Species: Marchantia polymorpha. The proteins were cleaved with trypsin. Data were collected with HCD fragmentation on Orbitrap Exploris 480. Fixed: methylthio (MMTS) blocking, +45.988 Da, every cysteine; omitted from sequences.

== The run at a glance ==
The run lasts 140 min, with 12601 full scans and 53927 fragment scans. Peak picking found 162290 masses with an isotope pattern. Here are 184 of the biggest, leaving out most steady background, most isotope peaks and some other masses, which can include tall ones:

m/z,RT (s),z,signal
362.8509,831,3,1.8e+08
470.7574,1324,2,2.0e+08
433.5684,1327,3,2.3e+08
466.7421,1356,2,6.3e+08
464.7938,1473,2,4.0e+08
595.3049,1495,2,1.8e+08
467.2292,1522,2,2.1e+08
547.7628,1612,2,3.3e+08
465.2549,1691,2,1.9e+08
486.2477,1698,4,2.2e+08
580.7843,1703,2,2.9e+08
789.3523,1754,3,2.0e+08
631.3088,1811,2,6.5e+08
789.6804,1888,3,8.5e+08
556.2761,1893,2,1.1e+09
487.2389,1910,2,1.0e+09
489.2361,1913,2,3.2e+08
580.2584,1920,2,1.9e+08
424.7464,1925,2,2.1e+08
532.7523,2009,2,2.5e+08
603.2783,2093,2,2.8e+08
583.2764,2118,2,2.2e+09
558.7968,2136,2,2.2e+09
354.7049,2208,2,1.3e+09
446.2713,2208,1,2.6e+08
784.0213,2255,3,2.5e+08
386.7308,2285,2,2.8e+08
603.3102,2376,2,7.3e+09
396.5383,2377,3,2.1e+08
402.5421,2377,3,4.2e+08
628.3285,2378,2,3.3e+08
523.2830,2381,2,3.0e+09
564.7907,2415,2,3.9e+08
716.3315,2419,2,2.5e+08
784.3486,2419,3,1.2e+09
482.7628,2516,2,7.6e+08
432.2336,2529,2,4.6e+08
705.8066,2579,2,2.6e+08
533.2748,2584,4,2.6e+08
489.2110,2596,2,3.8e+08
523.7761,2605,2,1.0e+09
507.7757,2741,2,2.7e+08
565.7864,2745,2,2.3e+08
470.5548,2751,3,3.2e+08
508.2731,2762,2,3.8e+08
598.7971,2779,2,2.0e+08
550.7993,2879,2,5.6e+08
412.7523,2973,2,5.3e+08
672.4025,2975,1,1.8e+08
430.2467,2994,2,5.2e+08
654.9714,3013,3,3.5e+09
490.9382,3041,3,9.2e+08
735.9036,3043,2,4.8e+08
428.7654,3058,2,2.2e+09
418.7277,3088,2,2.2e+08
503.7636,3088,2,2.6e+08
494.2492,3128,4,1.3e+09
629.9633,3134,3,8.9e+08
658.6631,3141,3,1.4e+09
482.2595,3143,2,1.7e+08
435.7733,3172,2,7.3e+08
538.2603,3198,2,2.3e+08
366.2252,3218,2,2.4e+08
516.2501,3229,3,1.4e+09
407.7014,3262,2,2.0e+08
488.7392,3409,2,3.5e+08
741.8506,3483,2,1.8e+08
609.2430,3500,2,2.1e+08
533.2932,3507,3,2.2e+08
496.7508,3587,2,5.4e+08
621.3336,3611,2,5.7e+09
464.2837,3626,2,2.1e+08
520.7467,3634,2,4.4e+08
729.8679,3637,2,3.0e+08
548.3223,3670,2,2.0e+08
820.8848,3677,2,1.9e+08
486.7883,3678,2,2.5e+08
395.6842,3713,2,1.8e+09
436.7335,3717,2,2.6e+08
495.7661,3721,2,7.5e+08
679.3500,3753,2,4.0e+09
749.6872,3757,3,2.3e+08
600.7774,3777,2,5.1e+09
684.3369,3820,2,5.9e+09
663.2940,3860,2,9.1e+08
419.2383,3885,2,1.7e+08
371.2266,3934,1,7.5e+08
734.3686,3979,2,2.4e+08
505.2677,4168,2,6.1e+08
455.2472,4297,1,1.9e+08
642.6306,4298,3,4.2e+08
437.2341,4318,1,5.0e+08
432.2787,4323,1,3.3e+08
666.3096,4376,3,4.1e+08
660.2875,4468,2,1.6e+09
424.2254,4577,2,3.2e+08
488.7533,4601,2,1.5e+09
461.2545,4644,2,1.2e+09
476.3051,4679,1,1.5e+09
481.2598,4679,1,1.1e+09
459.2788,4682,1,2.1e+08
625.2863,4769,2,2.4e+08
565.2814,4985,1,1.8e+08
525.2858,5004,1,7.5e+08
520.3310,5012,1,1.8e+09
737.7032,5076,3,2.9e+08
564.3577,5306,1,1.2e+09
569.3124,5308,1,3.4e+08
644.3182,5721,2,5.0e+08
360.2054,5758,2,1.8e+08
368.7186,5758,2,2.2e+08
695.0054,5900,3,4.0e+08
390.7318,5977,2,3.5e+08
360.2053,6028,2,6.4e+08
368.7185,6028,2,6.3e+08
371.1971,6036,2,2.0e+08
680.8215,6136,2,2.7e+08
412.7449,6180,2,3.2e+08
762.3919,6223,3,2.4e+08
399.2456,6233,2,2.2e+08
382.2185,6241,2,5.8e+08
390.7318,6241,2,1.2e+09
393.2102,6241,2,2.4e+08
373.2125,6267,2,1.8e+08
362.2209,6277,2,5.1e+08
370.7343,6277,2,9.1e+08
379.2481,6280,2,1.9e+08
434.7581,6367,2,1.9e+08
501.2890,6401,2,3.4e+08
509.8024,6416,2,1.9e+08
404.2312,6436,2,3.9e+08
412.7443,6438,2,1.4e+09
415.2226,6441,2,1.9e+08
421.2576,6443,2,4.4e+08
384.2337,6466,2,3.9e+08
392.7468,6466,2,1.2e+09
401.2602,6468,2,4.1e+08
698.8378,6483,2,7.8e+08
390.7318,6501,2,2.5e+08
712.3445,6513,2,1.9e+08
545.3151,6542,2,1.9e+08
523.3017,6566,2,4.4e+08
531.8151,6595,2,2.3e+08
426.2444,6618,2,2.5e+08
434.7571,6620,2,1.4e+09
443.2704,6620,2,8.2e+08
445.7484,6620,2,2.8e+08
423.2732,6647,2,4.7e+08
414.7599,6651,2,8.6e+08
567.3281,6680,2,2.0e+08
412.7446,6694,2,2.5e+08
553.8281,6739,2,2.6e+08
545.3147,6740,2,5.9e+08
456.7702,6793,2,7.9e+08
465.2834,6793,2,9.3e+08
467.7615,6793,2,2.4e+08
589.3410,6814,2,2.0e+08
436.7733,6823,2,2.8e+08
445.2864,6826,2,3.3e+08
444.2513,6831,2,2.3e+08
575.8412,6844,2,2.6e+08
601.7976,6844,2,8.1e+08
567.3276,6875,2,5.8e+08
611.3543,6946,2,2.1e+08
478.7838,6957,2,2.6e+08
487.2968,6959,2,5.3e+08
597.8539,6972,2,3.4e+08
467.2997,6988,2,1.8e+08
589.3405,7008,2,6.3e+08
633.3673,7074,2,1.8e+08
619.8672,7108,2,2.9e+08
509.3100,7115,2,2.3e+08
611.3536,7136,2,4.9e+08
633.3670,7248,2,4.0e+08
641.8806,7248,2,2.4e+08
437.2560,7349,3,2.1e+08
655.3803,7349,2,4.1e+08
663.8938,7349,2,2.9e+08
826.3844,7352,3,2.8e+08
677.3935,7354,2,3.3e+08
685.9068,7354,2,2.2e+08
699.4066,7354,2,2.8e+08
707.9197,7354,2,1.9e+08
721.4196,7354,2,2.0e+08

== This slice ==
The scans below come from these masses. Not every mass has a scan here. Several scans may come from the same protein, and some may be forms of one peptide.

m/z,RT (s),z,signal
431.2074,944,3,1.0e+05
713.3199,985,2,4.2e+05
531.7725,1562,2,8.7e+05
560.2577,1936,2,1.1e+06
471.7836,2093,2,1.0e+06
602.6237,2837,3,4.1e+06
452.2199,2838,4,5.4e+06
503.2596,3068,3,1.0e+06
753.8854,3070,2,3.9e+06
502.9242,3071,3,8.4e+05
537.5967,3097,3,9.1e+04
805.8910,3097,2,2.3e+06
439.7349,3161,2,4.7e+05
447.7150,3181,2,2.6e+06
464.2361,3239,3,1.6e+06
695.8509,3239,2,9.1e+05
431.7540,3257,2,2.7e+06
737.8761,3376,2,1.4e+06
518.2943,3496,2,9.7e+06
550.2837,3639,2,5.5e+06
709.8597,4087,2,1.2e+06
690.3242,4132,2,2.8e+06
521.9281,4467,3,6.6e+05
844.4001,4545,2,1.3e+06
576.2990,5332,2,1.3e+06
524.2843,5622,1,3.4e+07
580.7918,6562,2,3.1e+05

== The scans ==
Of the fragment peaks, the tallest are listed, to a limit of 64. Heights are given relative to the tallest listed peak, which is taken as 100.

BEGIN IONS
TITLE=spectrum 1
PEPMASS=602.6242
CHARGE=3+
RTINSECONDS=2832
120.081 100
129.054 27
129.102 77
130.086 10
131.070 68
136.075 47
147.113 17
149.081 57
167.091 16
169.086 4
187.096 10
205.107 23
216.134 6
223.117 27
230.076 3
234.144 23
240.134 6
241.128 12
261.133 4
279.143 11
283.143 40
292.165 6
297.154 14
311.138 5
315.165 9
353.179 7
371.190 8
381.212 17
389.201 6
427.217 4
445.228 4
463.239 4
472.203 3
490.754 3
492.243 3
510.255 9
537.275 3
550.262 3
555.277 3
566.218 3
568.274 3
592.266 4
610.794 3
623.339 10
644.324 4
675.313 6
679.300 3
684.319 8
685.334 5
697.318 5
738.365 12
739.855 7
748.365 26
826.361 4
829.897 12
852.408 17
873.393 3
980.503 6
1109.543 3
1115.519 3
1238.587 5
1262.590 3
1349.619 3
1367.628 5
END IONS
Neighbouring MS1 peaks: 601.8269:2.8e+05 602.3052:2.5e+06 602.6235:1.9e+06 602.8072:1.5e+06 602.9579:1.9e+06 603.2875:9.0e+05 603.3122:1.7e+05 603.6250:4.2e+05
Assigned peaks: 147.113 (y1), 234.144 (y2), 381.212 (y3), 510.255 (y4), 623.339 (y5), 738.365 (y6), 852.408 (y7), 980.503 (y8), 490.754 (y8^2), 1109.543 (y9), 555.277 (y9^2), 1238.587 (y10), 1367.628 (y11), 684.319 (y11^2), 748.365 (y12^2), 829.897 (y13^2), 311.138 (b2), 568.274 (b4), 697.318 (b5), 826.361 (b6), 592.266 (b9^2), 129.102 (y1-18), 130.086 (y1-17), 216.134 (y2-18), 492.243 (y4-18), 610.794 (y10-18^2), 1349.619 (y11-18), 675.313 (y11-18^2), 739.855 (y12-17^2), 550.262 (b4-18), 679.300 (b5-18), 283.143 (a2), 230.076 (ND internal), 292.165 (YK internal), 472.203 (NDLE internal), 120.081 (imm. F), 136.075 (imm. Y)
Sequences that fit: {"FYKEEEKNDLEFSK": 0.99}
Protein: Phosphoglycerate kinase (AXG93_1543s1030, A0A176VXE6)

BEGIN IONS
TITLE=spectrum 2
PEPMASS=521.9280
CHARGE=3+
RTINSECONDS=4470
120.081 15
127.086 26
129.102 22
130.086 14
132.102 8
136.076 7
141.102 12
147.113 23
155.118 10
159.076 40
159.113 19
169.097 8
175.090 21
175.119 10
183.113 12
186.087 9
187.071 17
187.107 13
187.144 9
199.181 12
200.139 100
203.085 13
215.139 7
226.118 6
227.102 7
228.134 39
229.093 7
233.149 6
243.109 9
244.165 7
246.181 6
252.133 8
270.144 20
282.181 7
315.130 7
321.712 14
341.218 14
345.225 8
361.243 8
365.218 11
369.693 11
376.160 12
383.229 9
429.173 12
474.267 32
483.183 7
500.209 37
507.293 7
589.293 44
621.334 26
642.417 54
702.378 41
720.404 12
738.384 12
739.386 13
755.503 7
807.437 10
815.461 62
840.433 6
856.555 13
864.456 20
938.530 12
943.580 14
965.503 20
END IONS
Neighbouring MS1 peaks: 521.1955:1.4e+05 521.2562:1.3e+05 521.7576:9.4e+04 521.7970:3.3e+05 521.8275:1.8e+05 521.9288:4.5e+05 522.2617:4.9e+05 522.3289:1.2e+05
Assigned peaks: 147.113 (y1), 246.181 (y2), 507.293 (y4), 621.334 (y5), 720.404 (y6), 807.437 (y7), 864.456 (y8), 965.503 (y9), 187.071 (b2), 315.130 (b3), 429.173 (b4), 500.209 (b5), 129.102 (y1-18), 130.086 (y1-17), 483.183 (b5-17), 159.076 (a2), 376.160 (NNF internal), 120.081 (imm. F)
Sequences that fit: {"DAQNAVTGSVNNFVK": 0.99}
Protein: Rhodanese domain-containing protein (AXG93_4295s1340, A0A176WAV0)

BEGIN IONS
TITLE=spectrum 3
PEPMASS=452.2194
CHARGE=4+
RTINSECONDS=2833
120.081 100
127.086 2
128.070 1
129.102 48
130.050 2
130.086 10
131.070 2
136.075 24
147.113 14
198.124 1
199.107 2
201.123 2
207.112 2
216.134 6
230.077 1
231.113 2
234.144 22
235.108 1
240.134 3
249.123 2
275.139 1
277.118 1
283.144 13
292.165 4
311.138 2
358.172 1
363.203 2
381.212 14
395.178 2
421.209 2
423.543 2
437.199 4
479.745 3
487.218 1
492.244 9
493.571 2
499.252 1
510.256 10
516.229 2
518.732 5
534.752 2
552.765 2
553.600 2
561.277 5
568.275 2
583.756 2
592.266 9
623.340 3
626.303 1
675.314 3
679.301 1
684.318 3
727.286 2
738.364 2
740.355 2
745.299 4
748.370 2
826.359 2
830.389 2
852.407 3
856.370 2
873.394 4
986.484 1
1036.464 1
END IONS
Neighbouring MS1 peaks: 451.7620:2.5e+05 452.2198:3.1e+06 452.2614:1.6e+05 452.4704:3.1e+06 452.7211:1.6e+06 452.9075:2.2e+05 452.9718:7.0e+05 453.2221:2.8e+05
Same neutral mass as scan 1, in a different charge state and at about the same time. Shared peaks include scan 1's y2, y3, y4, y5, y6, y7, y11^2 and y12^2.
Assigned peaks: 147.113 (y1), 234.144 (y2), 381.212 (y3), 510.256 (y4), 623.340 (y5), 738.364 (y6), 852.407 (y7), 684.318 (y11^2), 748.370 (y12^2), 499.252 (y12^3), 553.600 (y13^3), 311.138 (b2), 568.275 (b4), 826.359 (b6), 534.752 (b8^2), 592.266 (b9^2), 395.178 (b9^3), 129.102 (y1-18), 130.086 (y1-17), 216.134 (y2-18), 363.203 (y3-18), 492.244 (y4-18), 675.314 (y11-18^2), 679.301 (b5-18), 583.756 (b9-17^2), 283.144 (a2), 207.112 (FS-28 internal), 230.077 (ND internal), 235.108 (FS internal), 249.123 (EF-28 internal), 277.118 (EF internal), 292.165 (YK internal), 358.172 (KND internal), 421.209 (YKE internal), 516.229 (KEEE internal), 120.081 (imm. F), 136.075 (imm. Y)
Sequences that fit: {"FYKEEEKNDLEFSK": 0.99}
Protein: Phosphoglycerate kinase (AXG93_1543s1030, A0A176VXE6)

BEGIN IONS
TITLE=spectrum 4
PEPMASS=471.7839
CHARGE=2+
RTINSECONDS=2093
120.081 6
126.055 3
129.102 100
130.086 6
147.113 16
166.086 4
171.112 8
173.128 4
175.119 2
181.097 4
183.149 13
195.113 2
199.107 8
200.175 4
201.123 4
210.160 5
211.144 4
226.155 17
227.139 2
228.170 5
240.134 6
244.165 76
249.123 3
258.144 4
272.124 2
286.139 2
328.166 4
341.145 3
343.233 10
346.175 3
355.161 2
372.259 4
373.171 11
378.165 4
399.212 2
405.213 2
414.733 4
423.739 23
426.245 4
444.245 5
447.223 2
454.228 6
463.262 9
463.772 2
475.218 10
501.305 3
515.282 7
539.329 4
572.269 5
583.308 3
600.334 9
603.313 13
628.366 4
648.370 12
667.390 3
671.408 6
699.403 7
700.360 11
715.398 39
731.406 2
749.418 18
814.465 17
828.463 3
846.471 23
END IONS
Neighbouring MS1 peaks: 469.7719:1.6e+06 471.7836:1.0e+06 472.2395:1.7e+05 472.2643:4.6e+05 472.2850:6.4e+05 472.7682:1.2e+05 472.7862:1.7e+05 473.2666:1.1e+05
Assigned peaks: 147.113 (y1), 244.165 (y2), 343.233 (y3), 515.282 (y5), 258.144 (y5^2), 628.366 (y6), 715.398 (y7), 814.465 (y8), 228.170 (b2), 600.334 (b6), 699.403 (b7), 129.102 (y1-18), 130.086 (y1-17), 226.155 (y2-18), 227.139 (y2-17), 210.160 (b2-18), 211.144 (b2-17), 583.308 (b6-17), 200.175 (a2), 671.408 (a7), 272.124 (GDV internal), 286.139 (IGD internal), 373.171 (SIGD internal)
Sequences that fit: {"KVSIGDVPK": 0.99}
Protein: Phosphoglycerate kinase (AXG93_1543s1030, A0A176VXE6)

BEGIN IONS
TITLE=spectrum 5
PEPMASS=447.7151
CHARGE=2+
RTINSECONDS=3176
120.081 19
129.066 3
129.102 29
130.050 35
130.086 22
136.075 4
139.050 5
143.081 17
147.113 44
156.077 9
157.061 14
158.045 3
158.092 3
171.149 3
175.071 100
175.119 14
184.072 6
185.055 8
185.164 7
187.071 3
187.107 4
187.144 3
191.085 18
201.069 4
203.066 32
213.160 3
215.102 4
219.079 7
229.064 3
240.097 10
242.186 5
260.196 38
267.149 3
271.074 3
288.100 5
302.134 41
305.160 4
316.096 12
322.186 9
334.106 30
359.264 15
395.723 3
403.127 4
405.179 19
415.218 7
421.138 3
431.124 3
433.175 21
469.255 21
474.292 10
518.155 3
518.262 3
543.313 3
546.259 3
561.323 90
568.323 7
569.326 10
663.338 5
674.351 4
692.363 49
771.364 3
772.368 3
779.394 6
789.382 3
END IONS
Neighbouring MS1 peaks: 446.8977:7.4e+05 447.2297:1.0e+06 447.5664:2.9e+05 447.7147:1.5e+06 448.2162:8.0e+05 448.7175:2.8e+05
Assigned peaks: 147.113 (y1), 260.196 (y2), 359.264 (y3), 474.292 (y4), 561.323 (y5), 692.363 (y6), 779.394 (y7), 203.066 (b2), 334.106 (b3), 421.138 (b4), 129.102 (y1-18), 130.086 (y1-17), 242.186 (y2-18), 543.313 (y5-18), 674.351 (y6-18), 185.055 (b2-18), 316.096 (b3-18), 403.127 (b4-18), 518.155 (b5-18), 175.071 (a2), 185.164 (VI-28 internal), 187.107 (DV-28 internal), 191.085 (SM-28 internal), 201.069 (SM-18 internal), 213.160 (VI internal), 215.102 (DV internal), 219.079 (SM internal), 302.134 (SDV internal), 415.218 (SDVI internal), 433.175 (MSDV internal)
Sequences that fit: {"DSMSDVIK": 0.99}
Protein: Rhodanese domain-containing protein (AXG93_4295s1340, A0A176WAV0)

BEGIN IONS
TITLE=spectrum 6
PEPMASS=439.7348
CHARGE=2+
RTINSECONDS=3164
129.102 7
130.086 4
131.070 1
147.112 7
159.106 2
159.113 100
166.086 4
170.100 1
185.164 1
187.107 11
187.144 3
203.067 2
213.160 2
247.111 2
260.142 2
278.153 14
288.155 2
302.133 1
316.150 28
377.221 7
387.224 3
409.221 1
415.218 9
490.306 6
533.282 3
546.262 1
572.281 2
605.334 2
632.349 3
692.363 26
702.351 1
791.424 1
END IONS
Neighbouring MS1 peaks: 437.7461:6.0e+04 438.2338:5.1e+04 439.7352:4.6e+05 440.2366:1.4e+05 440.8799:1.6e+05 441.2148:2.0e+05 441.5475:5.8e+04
Assigned peaks: 147.112 (y1), 278.153 (y2), 377.221 (y3), 490.306 (y4), 605.334 (y5), 692.363 (y6), 791.424 (y7), 187.107 (b2), 129.102 (y1-18), 130.086 (y1-17), 260.142 (y2-18), 159.113 (a2), 185.164 (IV-28 internal), 203.067 (SD internal), 213.160 (IV internal), 302.133 (VSD internal), 316.150 (SDI internal), 415.218 (VSDI internal)
Sequences that fit: {"SVSDIVMK": 0.99}
Protein: Rhodanese domain-containing protein (AXG93_4295s1340, A0A176WAV0)

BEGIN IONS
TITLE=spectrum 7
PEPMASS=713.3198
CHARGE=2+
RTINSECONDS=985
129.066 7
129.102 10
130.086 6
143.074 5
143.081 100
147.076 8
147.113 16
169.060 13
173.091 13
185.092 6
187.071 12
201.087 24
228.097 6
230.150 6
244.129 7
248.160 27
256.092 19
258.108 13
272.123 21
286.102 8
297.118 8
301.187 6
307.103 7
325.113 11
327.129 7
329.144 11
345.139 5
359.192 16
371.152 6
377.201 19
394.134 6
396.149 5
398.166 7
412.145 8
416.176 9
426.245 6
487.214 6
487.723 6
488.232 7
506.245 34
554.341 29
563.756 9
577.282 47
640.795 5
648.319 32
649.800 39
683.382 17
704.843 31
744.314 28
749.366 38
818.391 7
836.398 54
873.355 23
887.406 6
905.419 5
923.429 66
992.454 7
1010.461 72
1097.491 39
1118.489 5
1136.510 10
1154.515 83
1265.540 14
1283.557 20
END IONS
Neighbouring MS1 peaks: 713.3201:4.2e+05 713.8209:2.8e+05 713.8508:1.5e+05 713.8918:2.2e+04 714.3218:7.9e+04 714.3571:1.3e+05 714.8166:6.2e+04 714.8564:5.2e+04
Assigned peaks: 147.113 (y1), 248.160 (y2), 377.201 (y3), 506.245 (y4), 577.282 (y5), 648.319 (y6), 749.366 (y7), 836.398 (y8), 923.429 (y9), 1010.461 (y10), 1097.491 (y11), 1154.515 (y12), 1283.557 (y13), 143.081 (b2), 272.123 (b3), 329.144 (b4), 416.176 (b5), 129.102 (y1-18), 130.086 (y1-17), 230.150 (y2-18), 359.192 (y3-18), 488.232 (y4-18), 818.391 (y8-18), 905.419 (y9-18), 992.454 (y10-18), 1136.510 (y12-18), 1265.540 (y13-18), 398.166 (b5-18), 244.129 (a3), 169.060 (EG-18 internal), 173.091 (TA internal), 187.071 (EG internal), 201.087 (AE internal), 258.108 (AEG internal), 345.139 (AEGS internal)
Sequences that fit: {"AAEGSSSSTAAEETK": 0.99}
Protein: Uncharacterized protein (AXG93_2225s1040, A0A176W4G2)

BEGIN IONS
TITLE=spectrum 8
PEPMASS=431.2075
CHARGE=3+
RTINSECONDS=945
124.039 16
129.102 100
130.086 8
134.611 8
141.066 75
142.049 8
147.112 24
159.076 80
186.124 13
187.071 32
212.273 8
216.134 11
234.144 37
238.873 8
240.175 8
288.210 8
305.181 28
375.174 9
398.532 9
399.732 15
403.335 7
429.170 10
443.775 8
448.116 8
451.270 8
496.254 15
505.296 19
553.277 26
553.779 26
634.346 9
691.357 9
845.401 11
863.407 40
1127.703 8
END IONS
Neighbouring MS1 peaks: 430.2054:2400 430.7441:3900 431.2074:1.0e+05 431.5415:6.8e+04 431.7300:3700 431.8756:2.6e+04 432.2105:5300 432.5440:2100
Assigned peaks: 147.112 (y1), 234.144 (y2), 305.181 (y3), 505.296 (y5), 691.357 (y7), 863.407 (y9), 496.254 (y10^2), 553.277 (y12^2), 187.071 (b2), 129.102 (y1-18), 130.086 (y1-17), 216.134 (y2-18), 845.401 (y9-18), 429.170 (b10-17^2), 159.076 (a2), 186.124 (GK internal), 553.779 (y12^2+i)
Sequences that fit: {"GEGGKGDGESLASK": 0.99}
Protein: Phosphoglycerate kinase (AXG93_1543s1030, A0A176VXE6)

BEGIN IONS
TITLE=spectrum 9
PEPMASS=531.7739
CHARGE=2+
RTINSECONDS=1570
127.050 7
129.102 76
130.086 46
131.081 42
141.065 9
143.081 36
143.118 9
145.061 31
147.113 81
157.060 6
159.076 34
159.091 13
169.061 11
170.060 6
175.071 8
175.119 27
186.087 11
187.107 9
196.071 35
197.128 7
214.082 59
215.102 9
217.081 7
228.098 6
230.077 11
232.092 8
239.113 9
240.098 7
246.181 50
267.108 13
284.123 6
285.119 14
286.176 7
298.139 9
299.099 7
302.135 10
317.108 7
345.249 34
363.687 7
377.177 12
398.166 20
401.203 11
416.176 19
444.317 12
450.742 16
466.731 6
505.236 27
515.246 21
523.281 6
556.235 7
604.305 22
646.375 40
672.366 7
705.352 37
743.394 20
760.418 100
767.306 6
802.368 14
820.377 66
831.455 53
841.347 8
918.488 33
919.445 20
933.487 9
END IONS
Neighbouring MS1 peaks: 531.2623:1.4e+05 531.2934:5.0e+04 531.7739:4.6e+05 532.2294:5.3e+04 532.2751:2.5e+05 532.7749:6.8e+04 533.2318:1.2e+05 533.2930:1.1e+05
Assigned peaks: 147.113 (y1), 246.181 (y2), 345.249 (y3), 444.317 (y4), 646.375 (y6), 760.418 (y7), 831.455 (y8), 918.488 (y9), 145.061 (b2), 232.092 (b3), 129.102 (y1-18), 130.086 (y1-17), 743.394 (y7-17), 450.742 (y9-18^2), 127.050 (b2-18), 214.082 (b3-18), 285.119 (b4-18), 131.081 (SA-28 internal), 141.065 (SA-18 internal), 157.060 (SS-18 internal), 159.076 (SA internal), 175.071 (SS internal), 186.087 (AN internal), 187.107 (SV internal), 230.077 (ND internal), 284.123 (DSV-18 internal), 286.176 (SVV internal), 299.099 (NDS-18 internal), 302.135 (DSV internal), 317.108 (NDS internal), 401.203 (DSVV internal), 416.176 (NDSV internal)
Sequences that fit: {"GSSANDSVVVK": 0.99}
Protein: Rhodanese domain-containing protein (AXG93_4295s1340, A0A176WAV0)

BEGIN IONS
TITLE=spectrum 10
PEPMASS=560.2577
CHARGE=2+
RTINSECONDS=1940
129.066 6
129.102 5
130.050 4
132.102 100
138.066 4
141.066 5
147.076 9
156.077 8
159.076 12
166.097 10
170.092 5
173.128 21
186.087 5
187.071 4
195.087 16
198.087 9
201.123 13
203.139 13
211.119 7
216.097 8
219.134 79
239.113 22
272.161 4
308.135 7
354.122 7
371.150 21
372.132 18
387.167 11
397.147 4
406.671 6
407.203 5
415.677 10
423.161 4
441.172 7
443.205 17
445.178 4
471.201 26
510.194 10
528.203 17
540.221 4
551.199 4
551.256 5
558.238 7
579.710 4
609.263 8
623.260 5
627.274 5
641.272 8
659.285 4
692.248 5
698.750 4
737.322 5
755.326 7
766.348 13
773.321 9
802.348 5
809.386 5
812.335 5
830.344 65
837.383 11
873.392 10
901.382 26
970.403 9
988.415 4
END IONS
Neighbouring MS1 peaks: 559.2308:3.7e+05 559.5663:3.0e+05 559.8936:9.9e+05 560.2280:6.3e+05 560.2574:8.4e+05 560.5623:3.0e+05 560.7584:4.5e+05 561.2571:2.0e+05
Assigned peaks: 132.102 (y1), 219.134 (y2), 372.132 (b3), 471.201 (b4), 558.238 (b5), 659.285 (b6), 773.321 (b8), 387.167 (b8^2), 830.344 (b9), 415.677 (b9^2), 901.382 (b10), 988.415 (b11), 201.123 (y2-18), 272.161 (y3-18), 308.135 (b3-64), 354.122 (b3-18), 407.203 (b4-64), 540.221 (b5-18), 641.272 (b6-18), 766.348 (b9-64), 812.335 (b9-18), 406.671 (b9-18^2), 837.383 (b10-64), 970.403 (b11-18), 443.205 (a4), 802.348 (a9), 873.392 (a10), 551.256 (parent-18^2), 129.066 (GA internal), 141.066 (TG-18 internal), 159.076 (TG internal), 186.087 (GGA internal), 198.087 (TGG-18 internal), 216.097 (TGG internal)
Sequences that fit: {"M[Oxidation]SHVSTGGGASL": 0.98}
Protein: Phosphoglycerate kinase (AXG93_1543s1030, A0A176VXE6)

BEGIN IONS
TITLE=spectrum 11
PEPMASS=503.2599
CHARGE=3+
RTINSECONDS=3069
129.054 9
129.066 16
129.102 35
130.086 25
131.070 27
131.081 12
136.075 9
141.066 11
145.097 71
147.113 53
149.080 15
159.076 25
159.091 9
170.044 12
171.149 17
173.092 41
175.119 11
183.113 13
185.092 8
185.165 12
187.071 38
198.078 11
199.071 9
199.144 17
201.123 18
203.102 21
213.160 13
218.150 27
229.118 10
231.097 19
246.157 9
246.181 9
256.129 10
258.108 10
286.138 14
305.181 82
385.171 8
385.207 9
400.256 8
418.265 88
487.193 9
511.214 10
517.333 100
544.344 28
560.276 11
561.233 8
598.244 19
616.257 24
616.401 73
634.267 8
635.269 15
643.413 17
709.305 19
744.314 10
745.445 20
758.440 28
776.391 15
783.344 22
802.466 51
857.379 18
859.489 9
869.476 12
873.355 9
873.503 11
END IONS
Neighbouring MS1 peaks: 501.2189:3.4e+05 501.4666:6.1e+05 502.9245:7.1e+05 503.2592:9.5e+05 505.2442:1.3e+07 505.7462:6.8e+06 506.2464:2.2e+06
Assigned peaks: 147.113 (y1), 218.150 (y2), 305.181 (y3), 418.265 (y4), 517.333 (y5), 616.401 (y6), 745.445 (y7), 802.466 (y8), 873.503 (y9), 173.092 (b2), 634.267 (b7), 129.102 (y1-18), 130.086 (y1-17), 201.123 (y2-17), 400.256 (y4-18), 256.129 (b3-18), 385.171 (b4-18), 616.257 (b7-18), 744.314 (b9-18), 873.355 (b10-18), 145.097 (a2), 129.066 (AG internal), 131.081 (SA-28 internal), 141.066 (SA-18 internal), 159.076 (SA internal), 171.149 (VV-28 internal), 185.165 (VL-28 internal), 187.071 (GE internal), 199.144 (VV internal), 203.102 (TE-28 internal), 213.160 (VL internal), 229.118 (EV internal), 231.097 (TE internal), 258.108 (AGE internal), 286.138 (GEV internal), 385.207 (GEVV internal), 635.269 (b7+i)
Sequences that fit: {"TATESGSAGEVVLSAK via the M+1 peak": 0.99}
Protein: Rhodanese domain-containing protein (AXG93_4295s1340, A0A176WAV0)

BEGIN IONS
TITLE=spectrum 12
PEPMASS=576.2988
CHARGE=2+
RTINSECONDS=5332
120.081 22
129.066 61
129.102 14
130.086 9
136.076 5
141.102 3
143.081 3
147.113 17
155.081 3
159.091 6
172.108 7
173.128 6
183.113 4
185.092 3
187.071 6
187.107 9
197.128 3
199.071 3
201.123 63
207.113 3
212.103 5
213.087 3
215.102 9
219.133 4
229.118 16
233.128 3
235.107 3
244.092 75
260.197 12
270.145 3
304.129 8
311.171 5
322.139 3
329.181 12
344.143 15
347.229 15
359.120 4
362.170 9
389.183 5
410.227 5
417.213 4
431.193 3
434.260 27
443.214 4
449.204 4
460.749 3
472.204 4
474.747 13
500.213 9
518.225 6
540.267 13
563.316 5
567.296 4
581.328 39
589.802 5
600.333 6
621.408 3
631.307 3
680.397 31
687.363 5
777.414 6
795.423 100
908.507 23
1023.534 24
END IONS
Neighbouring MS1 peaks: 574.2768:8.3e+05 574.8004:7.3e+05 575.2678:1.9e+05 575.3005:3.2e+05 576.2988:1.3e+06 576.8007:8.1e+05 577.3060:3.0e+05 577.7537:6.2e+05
Assigned peaks: 147.113 (y1), 260.197 (y2), 347.229 (y3), 434.260 (y4), 581.328 (y5), 680.397 (y6), 795.423 (y7), 908.507 (y8), 1023.534 (y9), 129.066 (b2), 244.092 (b3), 472.204 (b5), 129.102 (y1-18), 130.086 (y1-17), 563.316 (y5-18), 777.414 (y7-18), 567.296 (parent-18^2), 173.128 (SL-28 internal), 183.113 (SL-18 internal), 187.071 (AD internal), 187.107 (DV-28 internal), 201.123 (SL internal), 207.113 (FS-28 internal), 215.102 (DV internal), 229.118 (DI internal), 235.107 (FS internal), 304.129 (FSS-18 internal), 322.139 (FSS internal), 344.143 (DID internal), 362.170 (DVF internal), 443.214 (DIDV internal), 449.204 (DVFS internal), 120.081 (imm. F)
Sequences that fit: {"GADIDVFSSLK": 0.99}
Protein: Rhodanese domain-containing protein (AXG93_4295s1340, A0A176WAV0)

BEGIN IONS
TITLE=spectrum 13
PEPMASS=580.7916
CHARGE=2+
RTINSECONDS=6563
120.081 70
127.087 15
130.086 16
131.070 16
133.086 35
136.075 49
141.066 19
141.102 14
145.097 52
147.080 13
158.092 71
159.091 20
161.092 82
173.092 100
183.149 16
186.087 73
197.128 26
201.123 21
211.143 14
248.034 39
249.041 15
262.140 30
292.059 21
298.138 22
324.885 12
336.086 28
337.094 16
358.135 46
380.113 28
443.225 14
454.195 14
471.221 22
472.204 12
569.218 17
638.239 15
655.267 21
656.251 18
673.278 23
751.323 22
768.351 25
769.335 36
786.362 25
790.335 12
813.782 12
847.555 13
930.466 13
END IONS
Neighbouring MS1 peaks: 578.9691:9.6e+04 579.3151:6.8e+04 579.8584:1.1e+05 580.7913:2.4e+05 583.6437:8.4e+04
Assigned peaks: 161.092 (y2), 262.140 (y3), 186.087 (b2), 358.135 (b4), 471.221 (b5), 673.278 (b7), 786.362 (b8), 454.195 (b5-17), 569.218 (b6-17), 655.267 (b7-18), 656.251 (b7-17), 768.351 (b8-18), 769.335 (b8-17), 158.092 (a2), 443.225 (a5)
Sequences that fit: {"NAGDIDSLLTAA": 0.99}
Protein: Rhodanese domain-containing protein (AXG93_4295s1340, A0A176WAV0)

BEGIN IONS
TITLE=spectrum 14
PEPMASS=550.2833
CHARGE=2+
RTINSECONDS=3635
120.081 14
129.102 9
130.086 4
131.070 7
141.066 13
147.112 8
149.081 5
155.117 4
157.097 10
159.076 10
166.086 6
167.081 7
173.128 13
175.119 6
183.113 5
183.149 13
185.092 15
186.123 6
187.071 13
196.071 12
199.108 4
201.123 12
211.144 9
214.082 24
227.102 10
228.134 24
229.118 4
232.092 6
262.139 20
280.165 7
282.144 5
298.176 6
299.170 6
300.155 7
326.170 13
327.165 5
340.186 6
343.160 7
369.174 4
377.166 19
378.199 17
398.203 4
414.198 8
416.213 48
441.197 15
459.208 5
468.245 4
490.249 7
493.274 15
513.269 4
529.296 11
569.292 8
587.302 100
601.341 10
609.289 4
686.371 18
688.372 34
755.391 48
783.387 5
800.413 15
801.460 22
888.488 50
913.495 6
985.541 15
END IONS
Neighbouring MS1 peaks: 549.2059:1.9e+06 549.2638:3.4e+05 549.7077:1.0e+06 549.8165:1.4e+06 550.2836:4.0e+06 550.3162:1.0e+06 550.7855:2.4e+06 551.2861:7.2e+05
Assigned peaks: 147.112 (y1), 262.139 (y2), 377.166 (y3), 490.249 (y4), 587.302 (y5), 686.371 (y6), 800.413 (y7), 913.495 (y8), 187.071 (b2), 300.155 (b3), 414.198 (b4), 513.269 (b5), 129.102 (y1-18), 130.086 (y1-17), 569.292 (y5-18), 783.387 (y7-17), 282.144 (b3-18), 159.076 (a2), 326.170 (PLD internal), 343.160 (DLN internal), 441.197 (PLDD internal)
Sequences that fit: {"ADLNVPLDDK": 0.99}
Protein: Phosphoglycerate kinase (AXG93_1543s1030, A0A176VXE6)
Probably co-isolated: IPSLSANIQR/2 at m/z 549.82, with 175.119 (y1), 211.144 (b2), 298.176 (b3), 601.341 (y5), 688.372 (y6), 801.460 (y7), 888.488 (y8), 985.541 (y9)

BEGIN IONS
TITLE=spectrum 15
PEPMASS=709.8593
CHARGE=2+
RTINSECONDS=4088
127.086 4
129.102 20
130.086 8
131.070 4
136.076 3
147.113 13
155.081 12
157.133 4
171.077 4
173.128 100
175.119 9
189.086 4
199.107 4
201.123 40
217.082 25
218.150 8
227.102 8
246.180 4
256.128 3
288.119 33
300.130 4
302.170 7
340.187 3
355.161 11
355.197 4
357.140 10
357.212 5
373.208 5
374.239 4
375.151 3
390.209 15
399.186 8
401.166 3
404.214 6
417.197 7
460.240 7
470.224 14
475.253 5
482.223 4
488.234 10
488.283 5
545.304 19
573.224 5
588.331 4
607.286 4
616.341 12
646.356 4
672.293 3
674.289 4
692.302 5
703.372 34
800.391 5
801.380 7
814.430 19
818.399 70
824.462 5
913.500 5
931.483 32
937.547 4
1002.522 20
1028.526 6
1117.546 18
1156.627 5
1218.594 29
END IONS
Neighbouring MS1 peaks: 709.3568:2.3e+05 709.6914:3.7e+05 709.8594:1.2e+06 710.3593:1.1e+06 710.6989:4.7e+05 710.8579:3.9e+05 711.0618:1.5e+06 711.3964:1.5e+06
Assigned peaks: 147.113 (y1), 246.180 (y2), 374.239 (y3), 488.283 (y4), 545.304 (y5), 616.341 (y6), 703.372 (y7), 818.399 (y8), 931.483 (y9), 1002.522 (y10), 1117.546 (y11), 1218.594 (y12), 201.123 (b2), 302.170 (b3), 417.197 (b4), 488.234 (b5), 129.102 (y1-18), 130.086 (y1-17), 357.212 (y3-17), 800.391 (y8-18), 801.380 (y8-17), 399.186 (b4-18), 470.224 (b5-18), 173.128 (a2), 460.240 (a5), 189.086 (TD-28 internal), 217.082 (TD internal), 288.119 (TDA internal), 300.130 (GNQ internal)
Sequences that fit: {"SITDAIDSAGNQVK": 0.99}
Protein: Rhodanese domain-containing protein (AXG93_4295s1340, A0A176WAV0)

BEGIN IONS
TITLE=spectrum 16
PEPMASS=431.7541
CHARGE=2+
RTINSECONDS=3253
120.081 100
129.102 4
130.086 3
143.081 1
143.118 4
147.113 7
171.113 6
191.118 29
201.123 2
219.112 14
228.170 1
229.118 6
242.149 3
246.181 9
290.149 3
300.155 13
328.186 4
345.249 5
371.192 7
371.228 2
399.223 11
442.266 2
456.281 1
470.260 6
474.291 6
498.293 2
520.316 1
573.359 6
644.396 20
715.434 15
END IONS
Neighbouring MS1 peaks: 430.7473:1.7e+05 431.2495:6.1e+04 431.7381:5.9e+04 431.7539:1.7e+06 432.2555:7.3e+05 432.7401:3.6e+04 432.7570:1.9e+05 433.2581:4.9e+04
Assigned peaks: 147.113 (y1), 246.181 (y2), 345.249 (y3), 474.291 (y4), 573.359 (y5), 644.396 (y6), 715.434 (y7), 219.112 (b2), 290.149 (b3), 129.102 (y1-18), 130.086 (y1-17), 228.170 (y2-18), 456.281 (y4-18), 191.118 (a2), 143.081 (AA internal), 143.118 (AV-28 internal), 171.113 (AV internal), 201.123 (VE-28 internal), 229.118 (VE internal), 242.149 (AAV internal), 300.155 (AVE internal), 328.186 (VEV internal), 371.192 (AAVE internal), 399.223 (AVEV internal), 120.081 (imm. F)
Sequences that fit: {"FAAVEVVK": 0.99}
Protein: Rhodanese domain-containing protein (AXG93_4295s1340, A0A176WAV0)

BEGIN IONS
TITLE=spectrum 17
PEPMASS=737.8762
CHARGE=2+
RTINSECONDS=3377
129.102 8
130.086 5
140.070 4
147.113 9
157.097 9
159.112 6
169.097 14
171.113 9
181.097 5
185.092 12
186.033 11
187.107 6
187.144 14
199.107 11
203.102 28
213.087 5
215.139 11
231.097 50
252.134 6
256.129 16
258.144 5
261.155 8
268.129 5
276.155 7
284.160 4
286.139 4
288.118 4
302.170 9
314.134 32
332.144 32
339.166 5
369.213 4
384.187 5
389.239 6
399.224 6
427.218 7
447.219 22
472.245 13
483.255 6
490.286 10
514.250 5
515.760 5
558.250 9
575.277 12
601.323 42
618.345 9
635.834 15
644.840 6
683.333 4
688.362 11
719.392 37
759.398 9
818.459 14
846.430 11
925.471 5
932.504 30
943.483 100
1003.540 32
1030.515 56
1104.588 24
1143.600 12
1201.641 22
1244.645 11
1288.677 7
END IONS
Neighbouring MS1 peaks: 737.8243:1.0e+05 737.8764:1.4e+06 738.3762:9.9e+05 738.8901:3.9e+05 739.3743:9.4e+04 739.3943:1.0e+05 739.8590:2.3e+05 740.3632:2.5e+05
Assigned peaks: 147.113 (y1), 261.155 (y3), 447.219 (y5), 575.277 (y6), 688.362 (y7), 759.398 (y8), 846.430 (y9), 943.483 (y10), 472.245 (y10^2), 1030.515 (y11), 515.760 (y11^2), 1143.600 (y12), 1244.645 (y13), 231.097 (b2), 332.144 (b3), 129.102 (y1-18), 130.086 (y1-17), 187.107 (y2-17), 558.250 (y6-17), 925.471 (y10-18), 213.087 (b2-18), 314.134 (b3-18), 427.218 (b4-18), 514.250 (b5-18), 203.102 (a2), 157.097 (SP-28 internal), 185.092 (SP internal), 187.144 (TL-28 internal), 215.139 (TL internal), 256.129 (PSA internal), 284.160 (TLS-18 internal), 302.170 (TLS internal), 369.213 (PSAL internal), 399.224 (TLSP internal)
Sequences that fit: {"TETLSPSALQGEGGK": 0.90}
Protein: Phosphoglycerate kinase (AXG93_1543s1030, A0A176VXE6)
Probably co-isolated: VSSPTANVTQTLEK/2 at m/z 737.89, with 276.155 (y2), 389.239 (y3), 490.286 (y4), 618.345 (y5), 719.392 (y6), 818.459 (y7), 932.504 (y8), 1003.540 (y9), 1104.588 (y10), 1201.641 (y11), 1288.677 (y12)

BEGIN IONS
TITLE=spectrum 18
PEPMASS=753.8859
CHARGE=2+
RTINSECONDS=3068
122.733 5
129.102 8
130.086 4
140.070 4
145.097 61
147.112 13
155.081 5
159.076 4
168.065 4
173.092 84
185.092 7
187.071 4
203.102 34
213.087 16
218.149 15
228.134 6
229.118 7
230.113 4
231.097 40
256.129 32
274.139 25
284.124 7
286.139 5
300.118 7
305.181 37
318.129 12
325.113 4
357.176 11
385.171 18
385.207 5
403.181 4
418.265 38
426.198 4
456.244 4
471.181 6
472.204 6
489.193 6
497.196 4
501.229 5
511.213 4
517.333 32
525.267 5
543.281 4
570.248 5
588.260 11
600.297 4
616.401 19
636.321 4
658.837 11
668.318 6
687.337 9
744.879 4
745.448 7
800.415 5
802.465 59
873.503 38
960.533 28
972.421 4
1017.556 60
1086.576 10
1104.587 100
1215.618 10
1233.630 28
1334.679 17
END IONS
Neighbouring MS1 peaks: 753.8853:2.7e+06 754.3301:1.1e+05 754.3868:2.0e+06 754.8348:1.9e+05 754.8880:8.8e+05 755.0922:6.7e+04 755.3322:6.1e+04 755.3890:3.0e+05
Assigned peaks: 147.112 (y1), 218.149 (y2), 305.181 (y3), 418.265 (y4), 517.333 (y5), 616.401 (y6), 745.448 (y7), 802.465 (y8), 873.503 (y9), 960.533 (y10), 1017.556 (y11), 1104.587 (y12), 1233.630 (y13), 1334.679 (y14), 173.092 (b2), 274.139 (b3), 403.181 (b4), 129.102 (y1-18), 130.086 (y1-17), 1086.576 (y12-18), 1215.618 (y13-18), 658.837 (y14-18^2), 155.081 (b2-18), 256.129 (b3-18), 385.171 (b4-18), 472.204 (b5-18), 972.421 (b11-18), 145.097 (a2), 744.879 (parent-18^2), 159.076 (SA internal), 187.071 (GE internal), 203.102 (TE-28 internal), 213.087 (TE-18 internal), 229.118 (EV internal), 231.097 (TE internal), 286.139 (GEV internal), 300.118 (TES-18 internal), 318.129 (TES internal), 357.176 (AGEV internal), 385.207 (GEVV internal)
Sequences that fit: {"TATESGSAGEVVLSAK": 0.99}
Protein: Rhodanese domain-containing protein (AXG93_4295s1340, A0A176WAV0)

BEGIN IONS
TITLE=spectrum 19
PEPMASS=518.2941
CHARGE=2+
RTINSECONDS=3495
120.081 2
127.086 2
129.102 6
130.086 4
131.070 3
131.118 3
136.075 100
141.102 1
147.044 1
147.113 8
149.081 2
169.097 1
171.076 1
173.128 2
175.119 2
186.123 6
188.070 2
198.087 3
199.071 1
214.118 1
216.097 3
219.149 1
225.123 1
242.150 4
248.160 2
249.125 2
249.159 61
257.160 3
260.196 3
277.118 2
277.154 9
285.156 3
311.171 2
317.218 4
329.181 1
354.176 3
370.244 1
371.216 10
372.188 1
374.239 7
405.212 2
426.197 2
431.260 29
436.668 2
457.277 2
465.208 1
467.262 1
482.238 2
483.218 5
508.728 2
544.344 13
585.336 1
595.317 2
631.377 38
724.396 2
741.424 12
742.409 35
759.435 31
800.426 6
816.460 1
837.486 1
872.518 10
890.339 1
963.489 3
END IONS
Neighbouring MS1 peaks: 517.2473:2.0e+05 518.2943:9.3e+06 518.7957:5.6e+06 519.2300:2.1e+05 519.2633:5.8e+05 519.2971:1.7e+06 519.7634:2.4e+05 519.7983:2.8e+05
Assigned peaks: 147.113 (y1), 260.196 (y2), 317.218 (y3), 374.239 (y4), 431.260 (y5), 544.344 (y6), 631.377 (y7), 759.435 (y8), 872.518 (y9), 277.154 (b2), 405.212 (b3), 129.102 (y1-18), 130.086 (y1-17), 741.424 (y8-18), 742.409 (y8-17), 371.216 (y8-18^2), 249.159 (a2), 198.087 (QS-18 internal), 216.097 (QS internal), 242.150 (LQ internal), 285.156 (IGGG internal), 311.171 (LQS-18 internal), 329.181 (LQS internal), 136.075 (imm. Y)
Sequences that fit: {"YLQSIGGGLK": 0.99}
Protein: Rhodanese domain-containing protein (AXG93_4295s1340, A0A176WAV0)

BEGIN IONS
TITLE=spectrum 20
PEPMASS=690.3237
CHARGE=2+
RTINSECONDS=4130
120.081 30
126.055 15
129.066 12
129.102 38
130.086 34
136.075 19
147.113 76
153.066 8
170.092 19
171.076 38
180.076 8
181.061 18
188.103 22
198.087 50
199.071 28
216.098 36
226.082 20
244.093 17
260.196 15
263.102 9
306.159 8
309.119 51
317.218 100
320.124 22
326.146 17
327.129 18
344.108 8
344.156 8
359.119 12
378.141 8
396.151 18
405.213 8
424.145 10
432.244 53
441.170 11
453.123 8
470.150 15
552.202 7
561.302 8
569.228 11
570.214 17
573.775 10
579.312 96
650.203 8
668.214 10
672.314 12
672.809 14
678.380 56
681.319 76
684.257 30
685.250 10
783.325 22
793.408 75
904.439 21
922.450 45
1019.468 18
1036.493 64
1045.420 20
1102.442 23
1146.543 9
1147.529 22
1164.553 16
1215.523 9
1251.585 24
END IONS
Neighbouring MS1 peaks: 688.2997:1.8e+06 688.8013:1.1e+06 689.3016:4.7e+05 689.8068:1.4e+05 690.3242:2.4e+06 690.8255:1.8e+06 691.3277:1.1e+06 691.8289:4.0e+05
Assigned peaks: 147.113 (y1), 260.196 (y2), 317.218 (y3), 432.244 (y4), 579.312 (y5), 678.380 (y6), 793.408 (y7), 922.450 (y8), 1036.493 (y9), 1164.553 (y10), 1251.585 (y11), 216.098 (b2), 344.156 (b3), 129.102 (y1-18), 130.086 (y1-17), 561.302 (y5-18), 904.439 (y8-18), 1019.468 (y9-17), 1146.543 (y10-18), 1147.529 (y10-17), 573.775 (y10-18^2), 198.087 (b2-18), 199.071 (b2-17), 326.146 (b3-18), 327.129 (b3-17), 441.170 (b4-17), 569.228 (b5-18), 570.214 (b5-17), 684.257 (b6-18), 783.325 (b7-18), 1045.420 (b9-18), 1102.442 (b10-18), 1215.523 (b11-18), 188.103 (a2), 681.319 (parent-18^2), 226.082 (NE-18 internal), 244.093 (NE internal), 263.102 (FD internal), 320.124 (FDG internal), 359.119 (NED internal), 120.081 (imm. F)
Sequences that fit: {"QSQNEDVFDGLK": 0.99}
Protein: Rhodanese domain-containing protein (AXG93_4295s1340, A0A176WAV0)

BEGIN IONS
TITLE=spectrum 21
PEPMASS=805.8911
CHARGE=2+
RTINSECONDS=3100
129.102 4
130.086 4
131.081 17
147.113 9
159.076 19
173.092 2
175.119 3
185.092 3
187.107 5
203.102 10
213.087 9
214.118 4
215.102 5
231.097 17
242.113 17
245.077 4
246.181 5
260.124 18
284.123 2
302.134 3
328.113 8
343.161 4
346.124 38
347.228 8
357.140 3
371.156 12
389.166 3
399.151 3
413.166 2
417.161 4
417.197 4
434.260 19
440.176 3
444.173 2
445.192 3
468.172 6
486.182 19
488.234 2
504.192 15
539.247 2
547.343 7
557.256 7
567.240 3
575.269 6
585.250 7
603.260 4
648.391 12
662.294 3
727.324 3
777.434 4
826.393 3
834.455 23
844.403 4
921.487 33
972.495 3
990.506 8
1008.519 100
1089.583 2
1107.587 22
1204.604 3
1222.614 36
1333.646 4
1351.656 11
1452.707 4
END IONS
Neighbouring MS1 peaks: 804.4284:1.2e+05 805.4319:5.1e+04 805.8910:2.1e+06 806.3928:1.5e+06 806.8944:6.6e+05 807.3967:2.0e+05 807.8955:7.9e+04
Assigned peaks: 147.113 (y1), 246.181 (y2), 347.228 (y3), 434.260 (y4), 547.343 (y5), 648.391 (y6), 777.434 (y7), 834.455 (y8), 921.487 (y9), 1008.519 (y10), 1107.587 (y11), 1222.614 (y12), 1351.656 (y13), 1452.707 (y14), 159.076 (b2), 260.124 (b3), 389.166 (b4), 504.192 (b5), 603.260 (b6), 129.102 (y1-18), 130.086 (y1-17), 990.506 (y10-18), 1089.583 (y11-18), 1204.604 (y12-18), 1333.646 (y13-18), 242.113 (b3-18), 371.156 (b4-18), 486.182 (b5-18), 585.250 (b6-18), 131.081 (a2), 575.269 (a6), 173.092 (AT internal), 187.107 (VS internal), 203.102 (TE-28 internal), 213.087 (TE-18 internal), 215.102 (DV internal), 231.097 (TE internal), 245.077 (ED internal), 284.123 (ATE-18 internal), 302.134 (ATE internal), 328.113 (TED-18 internal), 346.124 (TED internal), 417.161 (ATED internal), 445.192 (TEDV internal)
Sequences that fit: {"SATEDVSSGETLSTVK": 0.99}
Protein: Rhodanese domain-containing protein (AXG93_4295s1340, A0A176WAV0)

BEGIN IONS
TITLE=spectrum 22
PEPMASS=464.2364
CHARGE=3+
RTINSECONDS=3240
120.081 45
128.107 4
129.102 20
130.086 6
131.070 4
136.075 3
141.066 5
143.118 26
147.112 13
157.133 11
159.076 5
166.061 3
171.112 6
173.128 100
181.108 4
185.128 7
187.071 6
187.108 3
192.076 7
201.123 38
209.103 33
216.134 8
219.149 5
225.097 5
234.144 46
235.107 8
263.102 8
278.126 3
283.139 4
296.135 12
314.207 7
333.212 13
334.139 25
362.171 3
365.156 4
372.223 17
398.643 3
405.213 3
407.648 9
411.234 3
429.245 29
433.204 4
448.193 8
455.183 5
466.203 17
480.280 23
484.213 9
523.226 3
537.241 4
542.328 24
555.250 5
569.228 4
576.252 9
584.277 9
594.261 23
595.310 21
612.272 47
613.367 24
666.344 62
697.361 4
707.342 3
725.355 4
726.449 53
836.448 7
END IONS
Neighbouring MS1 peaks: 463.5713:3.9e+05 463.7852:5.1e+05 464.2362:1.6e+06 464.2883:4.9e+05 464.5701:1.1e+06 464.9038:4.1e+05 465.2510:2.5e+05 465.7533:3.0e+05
Assigned peaks: 147.112 (y1), 234.144 (y2), 333.212 (y3), 480.280 (y4), 595.310 (y5), 666.344 (y6), 836.448 (y8), 209.103 (b2), 296.135 (b3), 484.213 (b5), 555.250 (b6), 278.126 (b6^2), 612.272 (b7), 725.355 (b8), 129.102 (y1-18), 130.086 (y1-17), 216.134 (y2-18), 365.156 (b4-18), 466.203 (b5-18), 537.241 (b6-18), 594.261 (b7-18), 707.342 (b8-18), 181.108 (a2), 584.277 (a7), 697.361 (a8), 143.118 (GI-28 internal), 157.133 (IA-28 internal), 159.076 (AD-28 internal), 171.112 (GI internal), 185.128 (IA internal), 187.071 (AD internal), 187.108 (VS internal), 225.097 (HS internal), 235.107 (DF-28 internal), 263.102 (DF internal), 334.139 (ADF internal), 362.171 (DFV internal), 433.204 (ADFV internal), 120.081 (imm. F)
Sequences that fit: {"AHSSTAGIADFVSK": 0.99}
Protein: Phosphoglycerate kinase (AXG93_1543s1030, A0A176VXE6)

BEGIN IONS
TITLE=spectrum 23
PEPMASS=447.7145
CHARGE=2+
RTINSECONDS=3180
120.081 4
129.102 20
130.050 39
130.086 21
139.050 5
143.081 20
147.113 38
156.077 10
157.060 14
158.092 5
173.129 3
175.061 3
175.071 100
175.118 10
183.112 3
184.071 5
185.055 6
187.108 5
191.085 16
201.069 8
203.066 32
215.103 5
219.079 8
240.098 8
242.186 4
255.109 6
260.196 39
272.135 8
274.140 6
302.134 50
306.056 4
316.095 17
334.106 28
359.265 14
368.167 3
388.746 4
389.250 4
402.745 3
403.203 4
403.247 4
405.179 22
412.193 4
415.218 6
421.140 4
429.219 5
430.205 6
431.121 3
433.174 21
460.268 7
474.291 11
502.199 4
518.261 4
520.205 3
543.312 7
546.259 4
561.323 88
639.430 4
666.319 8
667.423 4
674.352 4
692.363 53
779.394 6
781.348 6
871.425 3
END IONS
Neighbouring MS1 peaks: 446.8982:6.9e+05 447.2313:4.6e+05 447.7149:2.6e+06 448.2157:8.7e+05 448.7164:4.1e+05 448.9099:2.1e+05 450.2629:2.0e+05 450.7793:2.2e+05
The same precursor as scan 5 and at about the same time. Shared peaks include scan 5's b4, y1, y2, y3, y4, y5, y6 and y7.
Assigned peaks: 147.113 (y1), 260.196 (y2), 359.265 (y3), 474.291 (y4), 561.323 (y5), 692.363 (y6), 779.394 (y7), 203.066 (b2), 334.106 (b3), 421.140 (b4), 129.102 (y1-18), 130.086 (y1-17), 242.186 (y2-18), 543.312 (y5-18), 674.352 (y6-18), 185.055 (b2-18), 316.095 (b3-18), 175.071 (a2), 187.108 (DV-28 internal), 191.085 (SM-28 internal), 201.069 (SM-18 internal), 215.103 (DV internal), 219.079 (SM internal), 302.134 (SDV internal), 415.218 (SDVI internal), 433.174 (MSDV internal)
Sequences that fit: {"DSMSDVIK": 0.99}
Protein: Rhodanese domain-containing protein (AXG93_4295s1340, A0A176WAV0)

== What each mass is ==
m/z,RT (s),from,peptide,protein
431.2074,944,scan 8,GEGGKGDGESLASK,Phosphoglycerate kinase (A0A176VXE6)
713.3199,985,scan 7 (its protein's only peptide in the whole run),AAEGSSSSTAAEETK,Uncharacterized protein (A0A176W4G2) (rests on one peptide)
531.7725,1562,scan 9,GSSANDSVVVK,Rhodanese domain-containing protein (A0A176WAV0)
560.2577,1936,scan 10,M[Oxidation]SHVSTGGGASL,Phosphoglycerate kinase (A0A176VXE6)
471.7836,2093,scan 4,KVSIGDVPK,Phosphoglycerate kinase (A0A176VXE6)
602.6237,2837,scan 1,FYKEEEKNDLEFSK,Phosphoglycerate kinase (A0A176VXE6)
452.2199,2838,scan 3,FYKEEEKNDLEFSK,Phosphoglycerate kinase (A0A176VXE6)
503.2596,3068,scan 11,TATESGSAGEVVLSAK via the M+1 peak,Rhodanese domain-containing protein (A0A176WAV0)
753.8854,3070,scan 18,TATESGSAGEVVLSAK,Rhodanese domain-containing protein (A0A176WAV0)
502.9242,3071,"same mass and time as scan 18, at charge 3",TATESGSAGEVVLSAK,Rhodanese domain-containing protein (A0A176WAV0)
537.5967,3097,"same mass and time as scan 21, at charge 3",SATEDVSSGETLSTVK,Rhodanese domain-containing protein (A0A176WAV0)
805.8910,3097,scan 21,SATEDVSSGETLSTVK,Rhodanese domain-containing protein (A0A176WAV0)
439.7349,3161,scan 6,SVSDIVMK,Rhodanese domain-containing protein (A0A176WAV0)
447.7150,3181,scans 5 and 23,DSMSDVIK,Rhodanese domain-containing protein (A0A176WAV0)
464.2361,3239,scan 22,AHSSTAGIADFVSK,Phosphoglycerate kinase (A0A176VXE6)
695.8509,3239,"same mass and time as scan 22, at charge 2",AHSSTAGIADFVSK,Phosphoglycerate kinase (A0A176VXE6)
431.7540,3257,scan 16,FAAVEVVK,Rhodanese domain-containing protein (A0A176WAV0)
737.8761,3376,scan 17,TETLSPSALQGEGGK,Phosphoglycerate kinase (A0A176VXE6)
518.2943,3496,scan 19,YLQSIGGGLK,Rhodanese domain-containing protein (A0A176WAV0)
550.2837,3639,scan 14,ADLNVPLDDK,Phosphoglycerate kinase (A0A176VXE6)
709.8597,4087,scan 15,SITDAIDSAGNQVK,Rhodanese domain-containing protein (A0A176WAV0)
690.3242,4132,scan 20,QSQNEDVFDGLK,Rhodanese domain-containing protein (A0A176WAV0)
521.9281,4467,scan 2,DAQNAVTGSVNNFVK,Rhodanese domain-containing protein (A0A176WAV0)
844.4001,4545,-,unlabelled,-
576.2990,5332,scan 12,GADIDVFSSLK,Rhodanese domain-containing protein (A0A176WAV0)
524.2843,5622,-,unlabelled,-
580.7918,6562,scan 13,NAGDIDSLLTAA,Rhodanese domain-containing protein (A0A176WAV0)

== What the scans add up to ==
- Scans 1, 3, 4, 8, 10, 14, 17 and 22: 7 peptides of Phosphoglycerate kinase (AXG93_1543s1030, A0A176VXE6). These scans cover residues 72-95, 100-108, 120-129, 220-233, 253-266 and 470-481 of its 502 residues.
- Scans 2, 5, 6, 9, 11, 12, 13, 15, 16, 18, 19, 20, 21 and 23: 12 peptides of Rhodanese domain-containing protein (AXG93_4295s1340, A0A176WAV0). These scans cover residues 438-469, 479-505, 508-569, 781-788 and 799-810 of its 1037 residues.